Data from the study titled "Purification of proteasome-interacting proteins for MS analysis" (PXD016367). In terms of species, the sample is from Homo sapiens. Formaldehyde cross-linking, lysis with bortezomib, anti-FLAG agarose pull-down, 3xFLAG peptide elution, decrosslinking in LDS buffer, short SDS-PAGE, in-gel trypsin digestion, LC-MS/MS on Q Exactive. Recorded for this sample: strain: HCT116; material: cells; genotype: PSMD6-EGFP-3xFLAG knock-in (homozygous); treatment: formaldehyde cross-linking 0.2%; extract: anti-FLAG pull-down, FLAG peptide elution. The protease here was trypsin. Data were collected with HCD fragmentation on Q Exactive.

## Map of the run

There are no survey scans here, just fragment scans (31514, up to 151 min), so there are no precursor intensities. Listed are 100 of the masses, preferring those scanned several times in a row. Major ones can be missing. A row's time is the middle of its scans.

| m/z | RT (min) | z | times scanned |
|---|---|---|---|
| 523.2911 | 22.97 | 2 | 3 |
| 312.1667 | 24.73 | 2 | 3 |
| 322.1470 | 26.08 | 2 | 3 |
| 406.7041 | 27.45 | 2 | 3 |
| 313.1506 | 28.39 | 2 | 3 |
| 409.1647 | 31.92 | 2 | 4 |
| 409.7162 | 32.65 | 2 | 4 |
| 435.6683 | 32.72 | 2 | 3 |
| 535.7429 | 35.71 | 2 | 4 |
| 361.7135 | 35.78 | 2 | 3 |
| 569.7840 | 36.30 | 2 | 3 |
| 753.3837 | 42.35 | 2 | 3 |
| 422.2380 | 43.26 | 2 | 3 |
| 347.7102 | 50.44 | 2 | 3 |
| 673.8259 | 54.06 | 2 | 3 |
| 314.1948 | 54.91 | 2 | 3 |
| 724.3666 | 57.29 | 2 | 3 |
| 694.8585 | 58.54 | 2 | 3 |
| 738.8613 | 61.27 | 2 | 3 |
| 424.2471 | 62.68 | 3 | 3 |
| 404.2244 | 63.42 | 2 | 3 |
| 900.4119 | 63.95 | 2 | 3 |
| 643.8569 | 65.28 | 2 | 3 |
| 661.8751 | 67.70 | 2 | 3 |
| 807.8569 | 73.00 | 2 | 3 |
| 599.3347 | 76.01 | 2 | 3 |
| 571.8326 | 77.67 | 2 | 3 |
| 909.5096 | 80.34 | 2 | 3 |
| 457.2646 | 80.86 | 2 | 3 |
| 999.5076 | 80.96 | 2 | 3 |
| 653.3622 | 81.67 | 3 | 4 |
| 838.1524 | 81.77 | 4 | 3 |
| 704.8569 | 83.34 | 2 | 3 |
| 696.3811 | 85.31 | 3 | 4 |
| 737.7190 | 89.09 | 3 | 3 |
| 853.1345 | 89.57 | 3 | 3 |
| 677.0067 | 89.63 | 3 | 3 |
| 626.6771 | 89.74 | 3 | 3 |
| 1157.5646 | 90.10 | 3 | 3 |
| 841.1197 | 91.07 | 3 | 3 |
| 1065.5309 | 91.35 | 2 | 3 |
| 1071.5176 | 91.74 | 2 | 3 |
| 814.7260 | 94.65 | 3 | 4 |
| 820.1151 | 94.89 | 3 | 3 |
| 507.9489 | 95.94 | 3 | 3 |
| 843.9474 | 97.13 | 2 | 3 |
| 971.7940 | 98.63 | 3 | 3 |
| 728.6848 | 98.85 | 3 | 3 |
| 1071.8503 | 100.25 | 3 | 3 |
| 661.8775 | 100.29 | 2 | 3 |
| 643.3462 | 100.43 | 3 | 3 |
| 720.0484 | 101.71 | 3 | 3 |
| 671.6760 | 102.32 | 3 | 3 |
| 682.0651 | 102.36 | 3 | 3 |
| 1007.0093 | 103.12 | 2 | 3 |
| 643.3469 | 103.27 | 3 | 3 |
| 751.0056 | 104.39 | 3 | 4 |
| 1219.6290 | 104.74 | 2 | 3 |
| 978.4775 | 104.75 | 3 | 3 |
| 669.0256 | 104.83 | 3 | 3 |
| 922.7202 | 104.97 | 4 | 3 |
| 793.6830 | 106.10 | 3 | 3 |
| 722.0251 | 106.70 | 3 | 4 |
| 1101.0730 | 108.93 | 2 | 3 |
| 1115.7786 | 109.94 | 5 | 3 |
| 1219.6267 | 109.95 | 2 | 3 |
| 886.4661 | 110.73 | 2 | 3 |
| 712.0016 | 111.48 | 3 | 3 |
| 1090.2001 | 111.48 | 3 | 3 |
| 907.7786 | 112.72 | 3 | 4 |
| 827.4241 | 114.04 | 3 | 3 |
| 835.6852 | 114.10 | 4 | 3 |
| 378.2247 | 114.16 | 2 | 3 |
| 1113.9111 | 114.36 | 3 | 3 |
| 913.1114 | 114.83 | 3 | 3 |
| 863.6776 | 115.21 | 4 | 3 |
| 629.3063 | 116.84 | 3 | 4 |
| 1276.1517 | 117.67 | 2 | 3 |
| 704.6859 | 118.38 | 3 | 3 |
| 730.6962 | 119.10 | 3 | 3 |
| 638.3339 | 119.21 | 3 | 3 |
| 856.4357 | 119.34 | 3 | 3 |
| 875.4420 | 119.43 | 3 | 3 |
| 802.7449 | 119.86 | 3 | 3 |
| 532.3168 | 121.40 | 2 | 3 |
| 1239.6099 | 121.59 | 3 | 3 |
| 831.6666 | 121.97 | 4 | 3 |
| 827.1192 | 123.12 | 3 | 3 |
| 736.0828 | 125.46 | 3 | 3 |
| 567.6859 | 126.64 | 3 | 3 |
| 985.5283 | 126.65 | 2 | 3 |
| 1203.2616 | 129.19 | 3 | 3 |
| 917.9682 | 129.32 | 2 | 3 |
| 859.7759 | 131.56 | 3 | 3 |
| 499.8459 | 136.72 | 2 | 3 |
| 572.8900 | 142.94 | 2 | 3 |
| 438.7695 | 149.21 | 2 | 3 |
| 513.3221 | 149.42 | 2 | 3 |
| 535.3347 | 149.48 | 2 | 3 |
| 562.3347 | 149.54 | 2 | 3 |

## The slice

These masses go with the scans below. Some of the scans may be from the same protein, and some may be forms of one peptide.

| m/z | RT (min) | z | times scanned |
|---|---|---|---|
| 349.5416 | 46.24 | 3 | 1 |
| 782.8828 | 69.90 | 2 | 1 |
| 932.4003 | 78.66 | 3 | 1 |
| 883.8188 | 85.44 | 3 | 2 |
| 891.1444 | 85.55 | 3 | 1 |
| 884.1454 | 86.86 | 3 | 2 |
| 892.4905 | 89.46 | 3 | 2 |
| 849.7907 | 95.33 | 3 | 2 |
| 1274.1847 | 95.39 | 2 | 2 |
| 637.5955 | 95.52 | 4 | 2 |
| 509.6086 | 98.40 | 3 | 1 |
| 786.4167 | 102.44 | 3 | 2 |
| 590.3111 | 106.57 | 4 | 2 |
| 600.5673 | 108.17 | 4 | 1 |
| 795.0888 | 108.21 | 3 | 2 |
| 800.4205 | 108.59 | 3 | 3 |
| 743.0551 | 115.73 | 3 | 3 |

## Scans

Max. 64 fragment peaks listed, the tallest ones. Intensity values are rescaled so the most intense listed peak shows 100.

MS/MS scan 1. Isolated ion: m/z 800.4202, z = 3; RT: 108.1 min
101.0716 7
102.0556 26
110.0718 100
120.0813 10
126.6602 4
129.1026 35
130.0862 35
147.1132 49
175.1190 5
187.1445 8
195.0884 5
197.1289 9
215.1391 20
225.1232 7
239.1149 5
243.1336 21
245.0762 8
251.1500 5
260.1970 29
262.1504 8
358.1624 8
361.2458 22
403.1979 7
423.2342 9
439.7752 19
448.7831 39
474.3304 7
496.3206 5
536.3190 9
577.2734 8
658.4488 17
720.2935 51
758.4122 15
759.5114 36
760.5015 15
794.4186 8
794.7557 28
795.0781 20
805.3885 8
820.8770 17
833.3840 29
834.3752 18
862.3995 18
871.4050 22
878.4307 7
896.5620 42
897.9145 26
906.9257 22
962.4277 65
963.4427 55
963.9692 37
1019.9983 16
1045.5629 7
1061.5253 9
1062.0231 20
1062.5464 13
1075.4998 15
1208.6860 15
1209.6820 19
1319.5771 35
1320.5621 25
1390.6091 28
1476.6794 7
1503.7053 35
Annotated peaks:
147.1132 y1
260.1970 y2
361.2458 y3
474.3304 y4
658.4488 y6
759.5114 y7
896.5620 y8
448.7831 y8 2+
720.2935 b5
833.3840 b6
962.4277 b7
1075.4998 b8
1319.5771 b10
1390.6091 b11
1503.7053 b12
820.8770 b13 2+
871.4050 b14 2+
906.9257 b15 2+
1019.9983 b17 2+
129.1026 y1-H2O
130.0862 y1-NH3
439.7752 y8-H2O 2+
496.3206 y9-H2O 2+
862.3995 b14-H2O 2+
897.9145 b15-H2O 2+
1061.5253 b18-H2O 2+
1062.0231 b18-NH3 2+
805.3885 a6
794.4186 precursor-H2O 3+
794.7557 precursor-NH3 3+
187.1445 internal-LT-CO
197.1289 internal-LT-H2O
215.1391 internal-LT
225.1232 internal-LE-H2O
239.1149 internal-HT
243.1336 internal-LE
245.0762 internal-ED
251.1500 internal-IH
358.1624 internal-EDL
423.2342 internal-AIHT
102.0556 imm. E
110.0718 imm. H
Rank 1: (+42.01)-RYNEDLELEDAIHTAILTLK
ID confidence: 30%
Could also be: none of these (confidence 70%)
Protein: Proteasome subunit alpha type-2 (PSMA2, P25787), if the peptide is right

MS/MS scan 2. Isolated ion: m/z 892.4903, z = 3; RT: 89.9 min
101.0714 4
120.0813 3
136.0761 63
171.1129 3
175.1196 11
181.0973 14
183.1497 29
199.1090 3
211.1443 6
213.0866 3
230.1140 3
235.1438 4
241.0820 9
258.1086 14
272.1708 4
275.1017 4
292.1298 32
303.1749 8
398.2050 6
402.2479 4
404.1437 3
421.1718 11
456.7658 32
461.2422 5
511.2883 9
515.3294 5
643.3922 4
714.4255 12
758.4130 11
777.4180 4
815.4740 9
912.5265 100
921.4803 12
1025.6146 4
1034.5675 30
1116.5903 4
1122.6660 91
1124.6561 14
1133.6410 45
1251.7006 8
Annotated peaks:
175.1196 y1
303.1749 y2
402.2479 y3
515.3294 y4
643.3922 y5
714.4255 y6
815.4740 y7
912.5265 y8
456.7658 y8 2+
1025.6146 y9
1122.6660 y10
1251.7006 y11
758.4130 b6
921.4803 b7
461.2422 b7 2+
1034.5675 b8
1133.6410 b9
777.4180 b12 2+
1116.5903 b9-NH3
171.1129 internal-PT-CO
181.0973 internal-PT-H2O
183.1497 internal-PI-CO
199.1090 internal-PT
211.1443 internal-PI
230.1140 internal-QE-CO
258.1086 internal-QE
292.1298 internal-QY
398.2050 internal-PTAQ
421.1718 internal-YQE
511.2883 internal-PTAQL
101.0714 imm. Q
136.0761 imm. Y
Rank 1: (+26.02)-KLAQQYYLVYQEPIPTAQLVQR
ID confidence: 80%
Could also be: none of these (confidence 20%)
Protein: Proteasome subunit alpha type-2 (PSMA2, P25787), if the peptide is right

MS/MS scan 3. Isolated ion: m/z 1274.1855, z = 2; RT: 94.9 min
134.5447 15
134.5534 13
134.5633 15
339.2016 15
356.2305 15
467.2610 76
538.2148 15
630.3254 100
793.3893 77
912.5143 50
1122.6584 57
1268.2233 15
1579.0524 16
Annotated peaks:
912.5143 y8
1122.6584 y10
339.2016 b3
467.2610 b4
630.3254 b5
793.3893 b6
Rank 1: (+26.02)-LAQQYYLVYQEPIPTAQLVQR
ID confidence: 40%
Could also be: none of these (confidence 60%)
Protein: Proteasome subunit alpha type-2 (PSMA2, P25787), if the peptide is right

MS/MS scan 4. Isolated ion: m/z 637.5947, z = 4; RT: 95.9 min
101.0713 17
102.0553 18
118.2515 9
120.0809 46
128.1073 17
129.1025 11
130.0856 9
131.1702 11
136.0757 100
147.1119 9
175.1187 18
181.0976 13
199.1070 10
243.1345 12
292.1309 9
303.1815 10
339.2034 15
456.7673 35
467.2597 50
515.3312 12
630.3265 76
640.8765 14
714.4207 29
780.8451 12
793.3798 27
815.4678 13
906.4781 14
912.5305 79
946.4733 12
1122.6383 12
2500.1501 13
Annotated peaks:
175.1187 y1
303.1815 y2
515.3312 y4
714.4207 y6
815.4678 y7
912.5305 y8
456.7673 y8 2+
339.2034 b3
467.2597 b4
630.3265 b5
793.3798 b6
906.4781 b7
181.0976 internal-PT-H2O
199.1070 internal-PT
292.1309 internal-QY
101.0713 imm. Q
102.0553 imm. E
136.0757 imm. Y
Rank 1: (+26.02)-LAQQYYLVYQEPIPTAQLVQR
ID confidence: 90%
Could also be: -
Protein: Proteasome subunit alpha type-2 (PSMA2, P25787)

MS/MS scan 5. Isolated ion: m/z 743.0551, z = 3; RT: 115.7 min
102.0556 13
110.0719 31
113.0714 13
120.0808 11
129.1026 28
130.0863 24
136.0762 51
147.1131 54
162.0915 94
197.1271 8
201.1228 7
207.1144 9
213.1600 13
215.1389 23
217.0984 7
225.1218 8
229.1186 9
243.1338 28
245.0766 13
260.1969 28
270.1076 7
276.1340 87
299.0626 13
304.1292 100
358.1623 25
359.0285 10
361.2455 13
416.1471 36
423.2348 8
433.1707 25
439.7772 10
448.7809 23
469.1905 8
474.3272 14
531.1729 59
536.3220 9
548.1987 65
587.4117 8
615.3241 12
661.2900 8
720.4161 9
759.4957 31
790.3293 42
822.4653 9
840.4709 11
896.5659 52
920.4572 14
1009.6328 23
Annotated peaks:
147.1131 y1
260.1969 y2
361.2455 y3
474.3272 y4
587.4117 y5
759.4957 y7
896.5659 y8
448.7809 y8 2+
1009.6328 y9
840.4709 y15 2+
304.1292 b2
433.1707 b3
548.1987 b4
661.2900 b5
790.3293 b6
129.1026 y1-H2O
130.0863 y1-NH3
439.7772 y8-H2O 2+
416.1471 b3-NH3
531.1729 b4-NH3
162.0915 a1
276.1340 a2
197.1271 internal-LT-H2O
201.1228 internal-DL-CO
215.1389 internal-LT
225.1218 internal-LE-H2O
229.1186 internal-DL
243.1338 internal-LE
245.0766 internal-ED
358.1623 internal-EDL
423.2348 internal-AIHT
102.0556 imm. E
110.0719 imm. H
136.0762 imm. Y
Rank 1: (+26.02)-YNEDLELEDAIHTAILTLK
ID confidence: 90%
Could also be: -
Protein: Proteasome subunit alpha type-2 (PSMA2, P25787)

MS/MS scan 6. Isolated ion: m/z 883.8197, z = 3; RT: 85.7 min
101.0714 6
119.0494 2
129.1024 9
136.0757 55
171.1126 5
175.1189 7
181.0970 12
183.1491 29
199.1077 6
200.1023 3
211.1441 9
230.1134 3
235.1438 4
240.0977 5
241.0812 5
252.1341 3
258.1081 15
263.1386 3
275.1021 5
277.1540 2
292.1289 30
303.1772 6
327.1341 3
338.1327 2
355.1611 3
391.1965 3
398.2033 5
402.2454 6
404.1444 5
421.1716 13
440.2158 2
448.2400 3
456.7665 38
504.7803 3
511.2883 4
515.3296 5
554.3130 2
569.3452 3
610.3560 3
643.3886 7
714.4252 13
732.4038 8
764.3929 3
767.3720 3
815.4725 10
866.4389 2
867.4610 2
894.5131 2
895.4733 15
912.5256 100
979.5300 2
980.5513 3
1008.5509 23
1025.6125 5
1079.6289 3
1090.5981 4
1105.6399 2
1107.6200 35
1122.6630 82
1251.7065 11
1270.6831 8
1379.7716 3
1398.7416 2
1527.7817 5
Against scan 4, this peptide measures about 102.09 Da heavier. Shared peaks include that scan's y1, y2, y4, y6, y7, y8 and y8 2+. Shifted by that mass: that scan's b4 to 569.3452 (b5 here), b5 to 732.4038 (b6 here), b6 to 895.4733 (b7 here), b7 to 1008.5509 (b8 here).
Annotated peaks:
175.1189 y1
303.1772 y2
402.2454 y3
515.3296 y4
643.3886 y5
714.4252 y6
815.4725 y7
912.5256 y8
456.7665 y8 2+
1025.6125 y9
1122.6630 y10
1251.7065 y11
1379.7716 y12
569.3452 b5
732.4038 b6
895.4733 b7
448.2400 b7 2+
1008.5509 b8
504.7803 b8 2+
1107.6200 b9
554.3130 b9 2+
1270.6831 b10
1398.7416 b11
1527.7817 b12
764.3929 b12 2+
894.5131 y8-H2O
1105.6399 y10-NH3
1090.5981 b9-NH3
980.5513 a8
1079.6289 a9
171.1126 internal-PT-CO
181.0970 internal-PT-H2O
183.1491 internal-PI-CO
199.1077 internal-PT
200.1023 internal-AQ
211.1441 internal-PI
230.1134 internal-QE-CO
235.1438 internal-VY-CO
240.0977 internal-QE-H2O
258.1081 internal-QE
263.1386 internal-VY
277.1540 internal-YL
292.1289 internal-QY
327.1341 internal-YY
355.1611 internal-QEP
391.1965 internal-VYQ
398.2033 internal-PTAQ
421.1716 internal-YQE
440.2158 internal-YYL
511.2883 internal-PTAQL
610.3560 internal-PTAQLV
101.0714 imm. Q
136.0757 imm. Y
Rank 1: KLAQQYYLVYQEPIPTAQLVQR
ID confidence: 99%
Could also be: -
Protein: Proteasome subunit alpha type-2 (PSMA2, P25787)

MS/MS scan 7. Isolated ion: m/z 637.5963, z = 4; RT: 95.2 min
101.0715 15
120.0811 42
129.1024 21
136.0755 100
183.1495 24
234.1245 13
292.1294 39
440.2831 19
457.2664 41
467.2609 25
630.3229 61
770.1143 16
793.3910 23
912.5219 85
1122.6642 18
Annotated peaks:
912.5219 y8
1122.6642 y10
467.2609 b4
630.3229 b5
793.3910 b6
183.1495 a2
292.1294 internal-QY
101.0715 imm. Q
136.0755 imm. Y
Rank 1: (+26.02)-LAQQYYLVYQEPIPTAQLVQR
ID confidence: 40%
Could also be: none of these (confidence 60%)
Protein: Proteasome subunit alpha type-2 (PSMA2, P25787), if the peptide is right

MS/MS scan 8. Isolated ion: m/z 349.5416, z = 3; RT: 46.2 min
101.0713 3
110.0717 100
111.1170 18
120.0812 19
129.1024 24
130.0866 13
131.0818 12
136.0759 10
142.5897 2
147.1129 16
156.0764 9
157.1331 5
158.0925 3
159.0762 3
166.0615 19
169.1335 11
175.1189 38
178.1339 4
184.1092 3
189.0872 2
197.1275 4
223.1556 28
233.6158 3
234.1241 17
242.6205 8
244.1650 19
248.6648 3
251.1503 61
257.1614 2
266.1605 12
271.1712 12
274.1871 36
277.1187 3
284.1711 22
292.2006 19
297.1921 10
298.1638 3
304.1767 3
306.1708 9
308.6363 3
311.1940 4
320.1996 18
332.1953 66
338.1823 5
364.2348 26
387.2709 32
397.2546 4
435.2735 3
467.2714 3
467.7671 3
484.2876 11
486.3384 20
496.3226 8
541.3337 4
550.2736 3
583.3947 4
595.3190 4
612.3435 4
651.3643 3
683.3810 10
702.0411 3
Annotated peaks:
147.1129 y1
284.1711 y2
142.5897 y2 2+
397.2546 y3
484.2876 y4
612.3435 y5
683.3810 y6
467.2714 y8 2+
251.1503 b2
364.2348 b3
435.2735 b4
129.1024 y1-H2O
130.0866 y1-NH3
266.1605 y2-H2O
595.3190 y5-NH3
298.1638 y5-NH3 2+
223.1556 a2
338.1823 internal-SLH
101.0713 imm. Q
110.0717 imm. H
Rank 1: IHLAQSLHK
ID confidence: 99%
Could also be: -
Protein: Exportin-2 (CSE1L, P55060)

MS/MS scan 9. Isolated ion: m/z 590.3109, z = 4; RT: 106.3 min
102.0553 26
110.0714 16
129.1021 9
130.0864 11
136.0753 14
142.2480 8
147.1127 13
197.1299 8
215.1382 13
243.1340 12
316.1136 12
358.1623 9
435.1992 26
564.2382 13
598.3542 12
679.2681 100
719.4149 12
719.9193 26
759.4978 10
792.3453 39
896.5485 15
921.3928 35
Relative to scan 5, the neutral mass is about 131.07 Da heavier. Shared peaks include scan 5's y1, y7 and y8. Shifted by that mass: scan 5's b2 to 435.1992 (b3 here), b3 to 564.2382 (b4 here), b4 to 679.2681 (b5 here), b5 to 792.3453 (b6 here), b6 to 921.3928 (b7 here).
Annotated peaks:
147.1127 y1
759.4978 y7
896.5485 y8
598.3542 y11 2+
719.4149 y13 2+
435.1992 b3
564.2382 b4
679.2681 b5
792.3453 b6
921.3928 b7
129.1021 y1-H2O
130.0864 y1-NH3
197.1299 internal-LT-H2O
215.1382 internal-LT
243.1340 internal-LE
316.1136 internal-EDA
358.1623 internal-EDL
102.0553 imm. E
110.0714 imm. H
136.0753 imm. Y
Rank 1: RYN(+0.98)EDLELEDAIHTAILTLK
ID confidence: 90%
Could also be: -
Protein: Proteasome subunit alpha type-2 (PSMA2, P25787)

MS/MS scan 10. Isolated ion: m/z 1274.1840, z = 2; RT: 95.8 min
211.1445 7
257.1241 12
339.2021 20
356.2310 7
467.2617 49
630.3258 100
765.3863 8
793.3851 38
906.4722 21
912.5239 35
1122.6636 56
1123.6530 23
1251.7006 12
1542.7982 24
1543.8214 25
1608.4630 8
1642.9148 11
Same neutral mass as scan 4, in a different charge state and at about the same time. Recurring here: scan 4's b3, b4, b5, b6, b7 and y8.
Annotated peaks:
912.5239 y8
1122.6636 y10
1251.7006 y11
211.1445 b2
339.2021 b3
467.2617 b4
630.3258 b5
793.3851 b6
906.4722 b7
257.1241 internal-QQ
Rank 1: (+26.02)-LAQQYYLVYQEPIPTAQLVQR
ID confidence: 90%
Could also be: -
Protein: Proteasome subunit alpha type-2 (PSMA2, P25787)

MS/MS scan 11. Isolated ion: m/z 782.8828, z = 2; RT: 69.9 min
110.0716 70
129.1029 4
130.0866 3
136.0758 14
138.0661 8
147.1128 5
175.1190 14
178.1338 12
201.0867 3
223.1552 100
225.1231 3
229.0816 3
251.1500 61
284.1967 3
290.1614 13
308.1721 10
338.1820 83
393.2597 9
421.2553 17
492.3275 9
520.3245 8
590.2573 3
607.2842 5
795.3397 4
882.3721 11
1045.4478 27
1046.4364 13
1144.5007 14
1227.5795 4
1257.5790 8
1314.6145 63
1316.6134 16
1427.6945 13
Annotated peaks:
175.1190 y1
338.1820 y2
607.2842 y5
795.3397 y7
882.3721 y8
1045.4478 y9
1144.5007 y10
1257.5790 y11
1314.6145 y12
1427.6945 y13
251.1500 b2
308.1721 b3
421.2553 b4
520.3245 b5
1227.5795 b12
590.2573 y5-NH3
290.1614 b3-H2O
223.1552 a2
393.2597 a4
492.3275 a5
284.1967 internal-IGL
110.0716 imm. H
136.0758 imm. Y
Rank 1: HIGLVYSGMGPDYR
ID confidence: 99%
Could also be: -
Protein: Proteasome subunit alpha type-2 (PSMA2, P25787)

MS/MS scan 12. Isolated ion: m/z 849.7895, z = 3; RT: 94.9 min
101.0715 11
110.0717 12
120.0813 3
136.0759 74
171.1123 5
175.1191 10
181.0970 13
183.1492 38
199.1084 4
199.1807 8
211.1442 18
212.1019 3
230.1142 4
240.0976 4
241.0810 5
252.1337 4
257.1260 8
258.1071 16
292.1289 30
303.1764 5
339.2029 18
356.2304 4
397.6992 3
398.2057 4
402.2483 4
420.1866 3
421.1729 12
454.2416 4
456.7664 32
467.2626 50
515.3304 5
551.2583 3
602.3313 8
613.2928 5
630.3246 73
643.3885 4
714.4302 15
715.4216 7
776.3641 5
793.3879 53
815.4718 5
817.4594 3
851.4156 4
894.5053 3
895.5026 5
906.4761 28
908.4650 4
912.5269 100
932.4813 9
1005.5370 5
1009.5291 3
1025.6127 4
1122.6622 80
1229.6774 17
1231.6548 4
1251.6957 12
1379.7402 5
Same neutral mass as scan 4, at another charge. Shared peaks include that scan's b7, y1, y2, y4, y6, y7, y8 and y8 2+.
Annotated peaks:
175.1191 y1
303.1764 y2
402.2483 y3
515.3304 y4
643.3885 y5
714.4302 y6
815.4718 y7
912.5269 y8
456.7664 y8 2+
1025.6127 y9
1122.6622 y10
1251.6957 y11
211.1442 b2
339.2029 b3
467.2626 b4
630.3246 b5
793.3879 b6
906.4761 b7
1005.5370 b8
895.5026 y8-NH3
613.2928 b5-NH3
776.3641 b6-NH3
183.1492 a2
602.3313 a5
171.1123 internal-PT-CO
181.0970 internal-PT-H2O
199.1084 internal-PT
230.1142 internal-QE-CO
240.0976 internal-QE-H2O
257.1260 internal-QQ
258.1071 internal-QE
292.1289 internal-QY
398.2057 internal-PTAQ
420.1866 internal-QQY
421.1729 internal-YQE
101.0715 imm. Q
136.0759 imm. Y
Rank 1: (+26.02)-LAQQYYLVYQEPIPTAQLVQR
ID confidence: 90%
Could also be: -
Protein: Proteasome subunit alpha type-2 (PSMA2, P25787)

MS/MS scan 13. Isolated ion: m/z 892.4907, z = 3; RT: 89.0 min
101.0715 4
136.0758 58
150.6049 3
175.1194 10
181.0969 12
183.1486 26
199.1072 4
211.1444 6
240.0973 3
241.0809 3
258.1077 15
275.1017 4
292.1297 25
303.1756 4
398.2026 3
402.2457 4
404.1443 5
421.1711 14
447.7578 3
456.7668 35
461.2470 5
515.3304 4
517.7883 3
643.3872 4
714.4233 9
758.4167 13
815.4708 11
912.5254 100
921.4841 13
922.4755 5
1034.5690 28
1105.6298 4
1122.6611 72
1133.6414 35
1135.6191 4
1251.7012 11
Relative to scan 6, this peptide measures about 26.01 Da heavier. Shared peaks include scan 6's y4, y5, y6, y7, y8, y8 2+, y10 and y11. Shifted by that mass, divided by the ion's charge: that scan's b6 to 758.4167, b7 to 921.4841, b7 2+ to 461.2470, b8 to 1034.5690, b8 2+ to 517.7883.
Annotated peaks:
175.1194 y1
303.1756 y2
402.2457 y3
515.3304 y4
643.3872 y5
714.4233 y6
815.4708 y7
912.5254 y8
456.7668 y8 2+
1122.6611 y10
1251.7012 y11
758.4167 b6
921.4841 b7
461.2470 b7 2+
1034.5690 b8
517.7883 b8 2+
1133.6414 b9
447.7578 y8-H2O 2+
1105.6298 y10-NH3
922.4755 b15-NH3 2+
181.0969 internal-PT-H2O
183.1486 internal-PI-CO
199.1072 internal-PT
211.1444 internal-PI
240.0973 internal-QE-H2O
258.1077 internal-QE
292.1297 internal-QY
398.2026 internal-PTAQ
421.1711 internal-YQE
101.0715 imm. Q
136.0758 imm. Y
Rank 1: (+26.02)-KLAQQYYLVYQEPIPTAQLVQR
ID confidence: 85%
Could also be: none of these (confidence 15%)
Protein: Proteasome subunit alpha type-2 (PSMA2, P25787)

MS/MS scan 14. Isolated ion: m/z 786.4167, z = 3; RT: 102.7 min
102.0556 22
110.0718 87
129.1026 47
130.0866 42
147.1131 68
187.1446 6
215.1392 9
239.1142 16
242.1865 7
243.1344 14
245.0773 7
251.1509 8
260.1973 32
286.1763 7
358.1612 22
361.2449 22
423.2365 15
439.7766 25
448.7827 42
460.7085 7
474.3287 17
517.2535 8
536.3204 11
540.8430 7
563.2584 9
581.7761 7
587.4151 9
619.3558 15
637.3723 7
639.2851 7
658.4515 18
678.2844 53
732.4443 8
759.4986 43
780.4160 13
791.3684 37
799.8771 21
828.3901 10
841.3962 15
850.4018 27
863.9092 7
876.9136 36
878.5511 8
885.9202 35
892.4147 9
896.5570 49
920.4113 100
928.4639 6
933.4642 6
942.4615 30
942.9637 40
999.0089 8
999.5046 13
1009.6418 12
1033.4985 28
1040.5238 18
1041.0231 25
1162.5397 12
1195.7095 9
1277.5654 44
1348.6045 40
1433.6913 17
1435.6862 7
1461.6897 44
Against scan 9, this peptide measures about 0.99 Da lighter. Shared peaks include that scan's y1, y7 and y8. Shifted by that mass: scan 9's b4 to 563.2584, b5 to 678.2844, b6 to 791.3684, b7 to 920.4113.
Annotated peaks:
147.1131 y1
260.1973 y2
361.2449 y3
474.3287 y4
587.4151 y5
658.4515 y6
759.4986 y7
896.5570 y8
448.7827 y8 2+
1009.6418 y9
540.8430 y10 2+
1195.7095 y11
563.2584 b4
678.2844 b5
791.3684 b6
920.4113 b7
460.7085 b7 2+
1033.4985 b8
517.2535 b8 2+
1162.5397 b9
581.7761 b9 2+
1277.5654 b10
639.2851 b10 2+
1348.6045 b11
1461.6897 b12
799.8771 b13 2+
850.4018 b14 2+
885.9202 b15 2+
942.4615 b16 2+
999.0089 b17 2+
129.1026 y1-H2O
130.0866 y1-NH3
242.1865 y2-H2O
878.5511 y8-H2O
439.7766 y8-H2O 2+
841.3962 b14-H2O 2+
876.9136 b15-H2O 2+
933.4642 b16-H2O 2+
1040.5238 b18-H2O 2+
1041.0231 b18-NH3 2+
892.4147 a7
1433.6913 a12
780.4160 precursor-H2O 3+
187.1446 internal-LT-CO
215.1392 internal-LT
239.1142 internal-HT
243.1344 internal-LE
245.0773 internal-ED
251.1509 internal-IH
286.1763 internal-TAI
358.1612 internal-EDL
423.2365 internal-AIHT
102.0556 imm. E
110.0718 imm. H
942.9637 b16 2+ isotope
999.5046 b17 2+ isotope
Rank 1: RYNEDLELEDAIHTAILTLK
ID confidence: 99%
Could also be: -
Protein: Proteasome subunit alpha type-2 (PSMA2, P25787)

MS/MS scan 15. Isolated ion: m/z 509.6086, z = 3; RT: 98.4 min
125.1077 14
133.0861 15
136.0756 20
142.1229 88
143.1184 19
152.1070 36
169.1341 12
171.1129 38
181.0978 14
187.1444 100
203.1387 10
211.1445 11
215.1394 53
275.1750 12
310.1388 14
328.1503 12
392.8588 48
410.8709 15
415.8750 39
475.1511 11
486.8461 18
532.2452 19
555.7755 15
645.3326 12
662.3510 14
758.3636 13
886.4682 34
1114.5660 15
Annotated peaks:
203.1387 y2
758.3636 y7
886.4682 y8
1114.5660 y10
215.1394 b2
187.1444 a2
310.1388 internal-PTE-H2O
328.1503 internal-PTE
136.0756 imm. Y
Rank 1: LTPTEVKDYLAAIA, carrying a sodium ion in place of a proton (+21.982 Da) at an undetermined site
ID confidence: 40%
Could also be: none of these (confidence 60%)
Protein: Proteasome subunit alpha type-2 (PSMA2, P25787), if the peptide is right

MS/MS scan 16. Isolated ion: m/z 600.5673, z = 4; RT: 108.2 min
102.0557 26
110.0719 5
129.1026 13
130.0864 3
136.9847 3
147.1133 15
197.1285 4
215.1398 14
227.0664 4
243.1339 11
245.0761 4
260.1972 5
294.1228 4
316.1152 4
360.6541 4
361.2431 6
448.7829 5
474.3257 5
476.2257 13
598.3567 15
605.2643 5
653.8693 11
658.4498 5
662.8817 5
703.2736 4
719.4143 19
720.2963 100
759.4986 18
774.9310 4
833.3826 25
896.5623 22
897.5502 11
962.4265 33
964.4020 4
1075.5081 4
Compared with scan 14, this peptide measures about 42.01 Da heavier. The peaks in common include scan 14's y1, y2, y3, y4, y6, y7, y8 and y8 2+. Moved by the same mass: scan 14's b4 to 605.2643, b5 to 720.2963, b6 to 833.3826, b7 to 962.4265, b8 to 1075.5081.
Annotated peaks:
147.1133 y1
260.1972 y2
361.2431 y3
474.3257 y4
658.4498 y6
759.4986 y7
896.5623 y8
448.7829 y8 2+
598.3567 y11 2+
662.8817 y12 2+
719.4143 y13 2+
476.2257 b3
605.2643 b4
720.2963 b5
360.6541 b5 2+
833.3826 b6
962.4265 b7
1075.5081 b8
129.1026 y1-H2O
130.0864 y1-NH3
653.8693 y12-H2O 2+
774.9310 y14-H2O 2+
703.2736 b5-NH3
197.1285 internal-LT-H2O
215.1398 internal-LT
227.0664 internal-ED-H2O
243.1339 internal-LE
245.0761 internal-ED
316.1152 internal-EDA
102.0557 imm. E
110.0719 imm. H
Rank 1: (+42.01)-RYNEDLELEDAIHTAILTLK
ID confidence: 85%
Could also be: none of these (confidence 15%)
Protein: Proteasome subunit alpha type-2 (PSMA2, P25787)

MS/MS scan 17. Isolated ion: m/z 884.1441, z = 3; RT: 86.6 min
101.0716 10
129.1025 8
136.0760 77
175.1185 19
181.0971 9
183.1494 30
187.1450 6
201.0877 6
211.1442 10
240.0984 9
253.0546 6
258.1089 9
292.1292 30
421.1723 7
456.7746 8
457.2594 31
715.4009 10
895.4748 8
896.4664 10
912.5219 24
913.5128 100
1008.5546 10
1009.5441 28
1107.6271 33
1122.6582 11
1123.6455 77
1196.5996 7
Relative to scan 6, the neutral mass is about 0.97 Da heavier. The peaks in common include scan 6's b7, b8, b9 and y1. Shifted by that mass, divided by the ion's charge: scan 6's y6 to 715.4009, y8 to 913.5128, y8 2+ to 457.2594, y10 to 1123.6455.
Annotated peaks:
175.1185 y1
715.4009 y6
913.5128 y8
457.2594 y8 2+
1123.6455 y10
895.4748 b7
1008.5546 b8
1107.6271 b9
896.4664 y8-NH3
1196.5996 y20-NH3 2+
183.1494 internal-PI-CO
211.1442 internal-PI
240.0984 internal-QE-H2O
258.1089 internal-QE
292.1292 internal-QY
421.1723 internal-YQE
101.0716 imm. Q
136.0760 imm. Y
Rank 1: KLAQQYYLVYQEPIPTAQLVQ(+0.98)R
ID confidence: 60%
Could also be: KLAQQYYLVYQEPIPTAQ(+0.98)LVQR (confidence 30%); none of these (confidence 10%)
Positional isomers that this scan does not fully resolve.
Protein: Proteasome subunit alpha type-2 (PSMA2, P25787)

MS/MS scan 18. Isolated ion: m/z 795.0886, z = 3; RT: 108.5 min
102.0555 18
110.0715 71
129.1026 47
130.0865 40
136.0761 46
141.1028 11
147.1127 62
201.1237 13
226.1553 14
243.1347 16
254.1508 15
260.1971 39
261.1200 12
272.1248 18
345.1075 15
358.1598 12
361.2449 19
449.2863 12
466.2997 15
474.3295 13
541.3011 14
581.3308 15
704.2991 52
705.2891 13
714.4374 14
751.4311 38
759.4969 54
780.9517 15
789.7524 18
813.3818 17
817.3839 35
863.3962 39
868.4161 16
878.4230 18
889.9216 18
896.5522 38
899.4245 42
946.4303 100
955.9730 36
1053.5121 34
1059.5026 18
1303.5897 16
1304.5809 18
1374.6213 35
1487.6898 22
Relative to scan 14, this peptide measures about 26.02 Da heavier. The peaks in common include scan 14's y1, y2, y3, y4, y7 and y8. Moved by the same mass: scan 14's b5 to 704.2991, b6 to 817.3839, b7 to 946.4303, b8 to 1059.5026, b10 to 1303.5897.
Annotated peaks:
147.1127 y1
260.1971 y2
361.2449 y3
474.3295 y4
759.4969 y7
896.5522 y8
704.2991 b5
817.3839 b6
946.4303 b7
1059.5026 b8
1303.5897 b10
1374.6213 b11
1487.6898 b12
863.3962 b14 2+
129.1026 y1-H2O
130.0865 y1-NH3
889.9216 b15-H2O 2+
1053.5121 b18-H2O 2+
243.1347 internal-LE
358.1598 internal-EDL
102.0555 imm. E
110.0715 imm. H
136.0761 imm. Y
Rank 1: (+26.02)-RYNEDLELEDAIHTAILTLK
ID confidence: 65%
Could also be: none of these (confidence 35%)
Protein: Proteasome subunit alpha type-2 (PSMA2, P25787), if the peptide is right

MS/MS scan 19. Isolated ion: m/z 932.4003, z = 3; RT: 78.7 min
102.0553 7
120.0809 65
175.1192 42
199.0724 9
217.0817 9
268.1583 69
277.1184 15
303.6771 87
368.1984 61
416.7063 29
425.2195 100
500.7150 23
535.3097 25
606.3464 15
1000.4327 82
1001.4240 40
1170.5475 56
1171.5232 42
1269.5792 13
Annotated peaks:
175.1192 y1
535.3097 y4
268.1583 y4 2+
606.3464 y5
303.6771 y5 2+
368.1984 y6 2+
425.2195 y7 2+
1000.4327 y8
500.7150 y8 2+
217.0817 b2
416.7063 y7-NH3 2+
199.0724 b2-H2O
102.0553 a1
277.1184 internal-FE
120.0809 imm. F
Rank 1: ESFEGQM(+15.99)TEDNIEVGIC(+47.98)NEAGFRR
ID confidence: 40%
Could also be: none of these (confidence 60%)
Protein: Proteasome subunit alpha type-2 (PSMA2, P25787), if the peptide is right

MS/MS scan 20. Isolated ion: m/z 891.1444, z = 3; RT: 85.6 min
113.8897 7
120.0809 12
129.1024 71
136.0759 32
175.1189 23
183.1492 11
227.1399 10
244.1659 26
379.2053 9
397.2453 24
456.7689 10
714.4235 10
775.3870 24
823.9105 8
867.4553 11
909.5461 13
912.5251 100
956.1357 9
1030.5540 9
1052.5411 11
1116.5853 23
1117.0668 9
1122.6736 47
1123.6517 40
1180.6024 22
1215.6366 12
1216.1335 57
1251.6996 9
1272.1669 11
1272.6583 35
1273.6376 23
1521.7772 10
Annotated peaks:
175.1189 y1
714.4235 y6
912.5251 y8
456.7689 y8 2+
1122.6736 y10
1215.6366 y20 2+
1272.1669 y21 2+
775.3870 b12 2+
823.9105 b13 2+
136.0759 imm. Y
Rank 1: KLAQQYYLVYQEPIPTAQLVQR plus a sodium ion in place of a proton (+21.982 Da), site not determined
ID confidence: 40%
Could also be: none of these (confidence 60%)
Protein: Proteasome subunit alpha type-2 (PSMA2, P25787), if the peptide is right

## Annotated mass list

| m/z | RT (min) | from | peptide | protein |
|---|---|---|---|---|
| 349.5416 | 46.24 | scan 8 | IHLAQSLHK | CSE1L |
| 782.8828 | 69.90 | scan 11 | HIGLVYSGMGPDYR | PSMA2 |
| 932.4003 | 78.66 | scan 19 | ESFEGQM(+15.99)TEDNIEVGIC(+47.98)NEAGFRR (only a guess) | PSMA2, if the peptide is right |
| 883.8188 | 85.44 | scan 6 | KLAQQYYLVYQEPIPTAQLVQR | PSMA2 |
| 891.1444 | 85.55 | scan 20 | KLAQQYYLVYQEPIPTAQLVQR plus a sodium ion in place of a proton (+21.982 Da), site not determined (only a guess) | PSMA2, if the peptide is right |
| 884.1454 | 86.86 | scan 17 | KLAQQYYLVYQEPIPTAQLVQ(+0.98)R (site uncertain) | PSMA2 |
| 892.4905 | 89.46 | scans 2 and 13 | (+26.02)-KLAQQYYLVYQEPIPTAQLVQR | PSMA2 |
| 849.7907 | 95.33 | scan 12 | (+26.02)-LAQQYYLVYQEPIPTAQLVQR | PSMA2 |
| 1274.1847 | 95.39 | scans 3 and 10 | (+26.02)-LAQQYYLVYQEPIPTAQLVQR | PSMA2 |
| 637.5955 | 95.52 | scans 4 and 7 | (+26.02)-LAQQYYLVYQEPIPTAQLVQR | PSMA2 |
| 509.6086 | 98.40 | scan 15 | LTPTEVKDYLAAIA with a sodium ion in place of a proton (+21.982 Da) (unlocalised) (only a guess) | PSMA2, if the peptide is right |
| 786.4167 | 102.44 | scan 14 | RYNEDLELEDAIHTAILTLK | PSMA2 |
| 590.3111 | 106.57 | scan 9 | RYN(+0.98)EDLELEDAIHTAILTLK | PSMA2 |
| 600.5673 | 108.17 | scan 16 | (+42.01)-RYNEDLELEDAIHTAILTLK | PSMA2 |
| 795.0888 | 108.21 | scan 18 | (+26.02)-RYNEDLELEDAIHTAILTLK (uncertain) | PSMA2, if the peptide is right |
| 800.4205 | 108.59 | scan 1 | (+42.01)-RYNEDLELEDAIHTAILTLK (only a guess) | PSMA2, if the peptide is right |
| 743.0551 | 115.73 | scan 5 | (+26.02)-YNEDLELEDAIHTAILTLK | PSMA2 |

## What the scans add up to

- Scans 4, 5, 6, 9, 10, 11, 12, 13, 14, 16 and 17: 5 peptides of Proteasome subunit alpha type-2 (PSMA2, P25787). These scans cover residues 71-84, 92-113 and 177-196 of its 234 residues. Scans 1, 2, 3, 7, 15, 18, 19 and 20 may belong here too.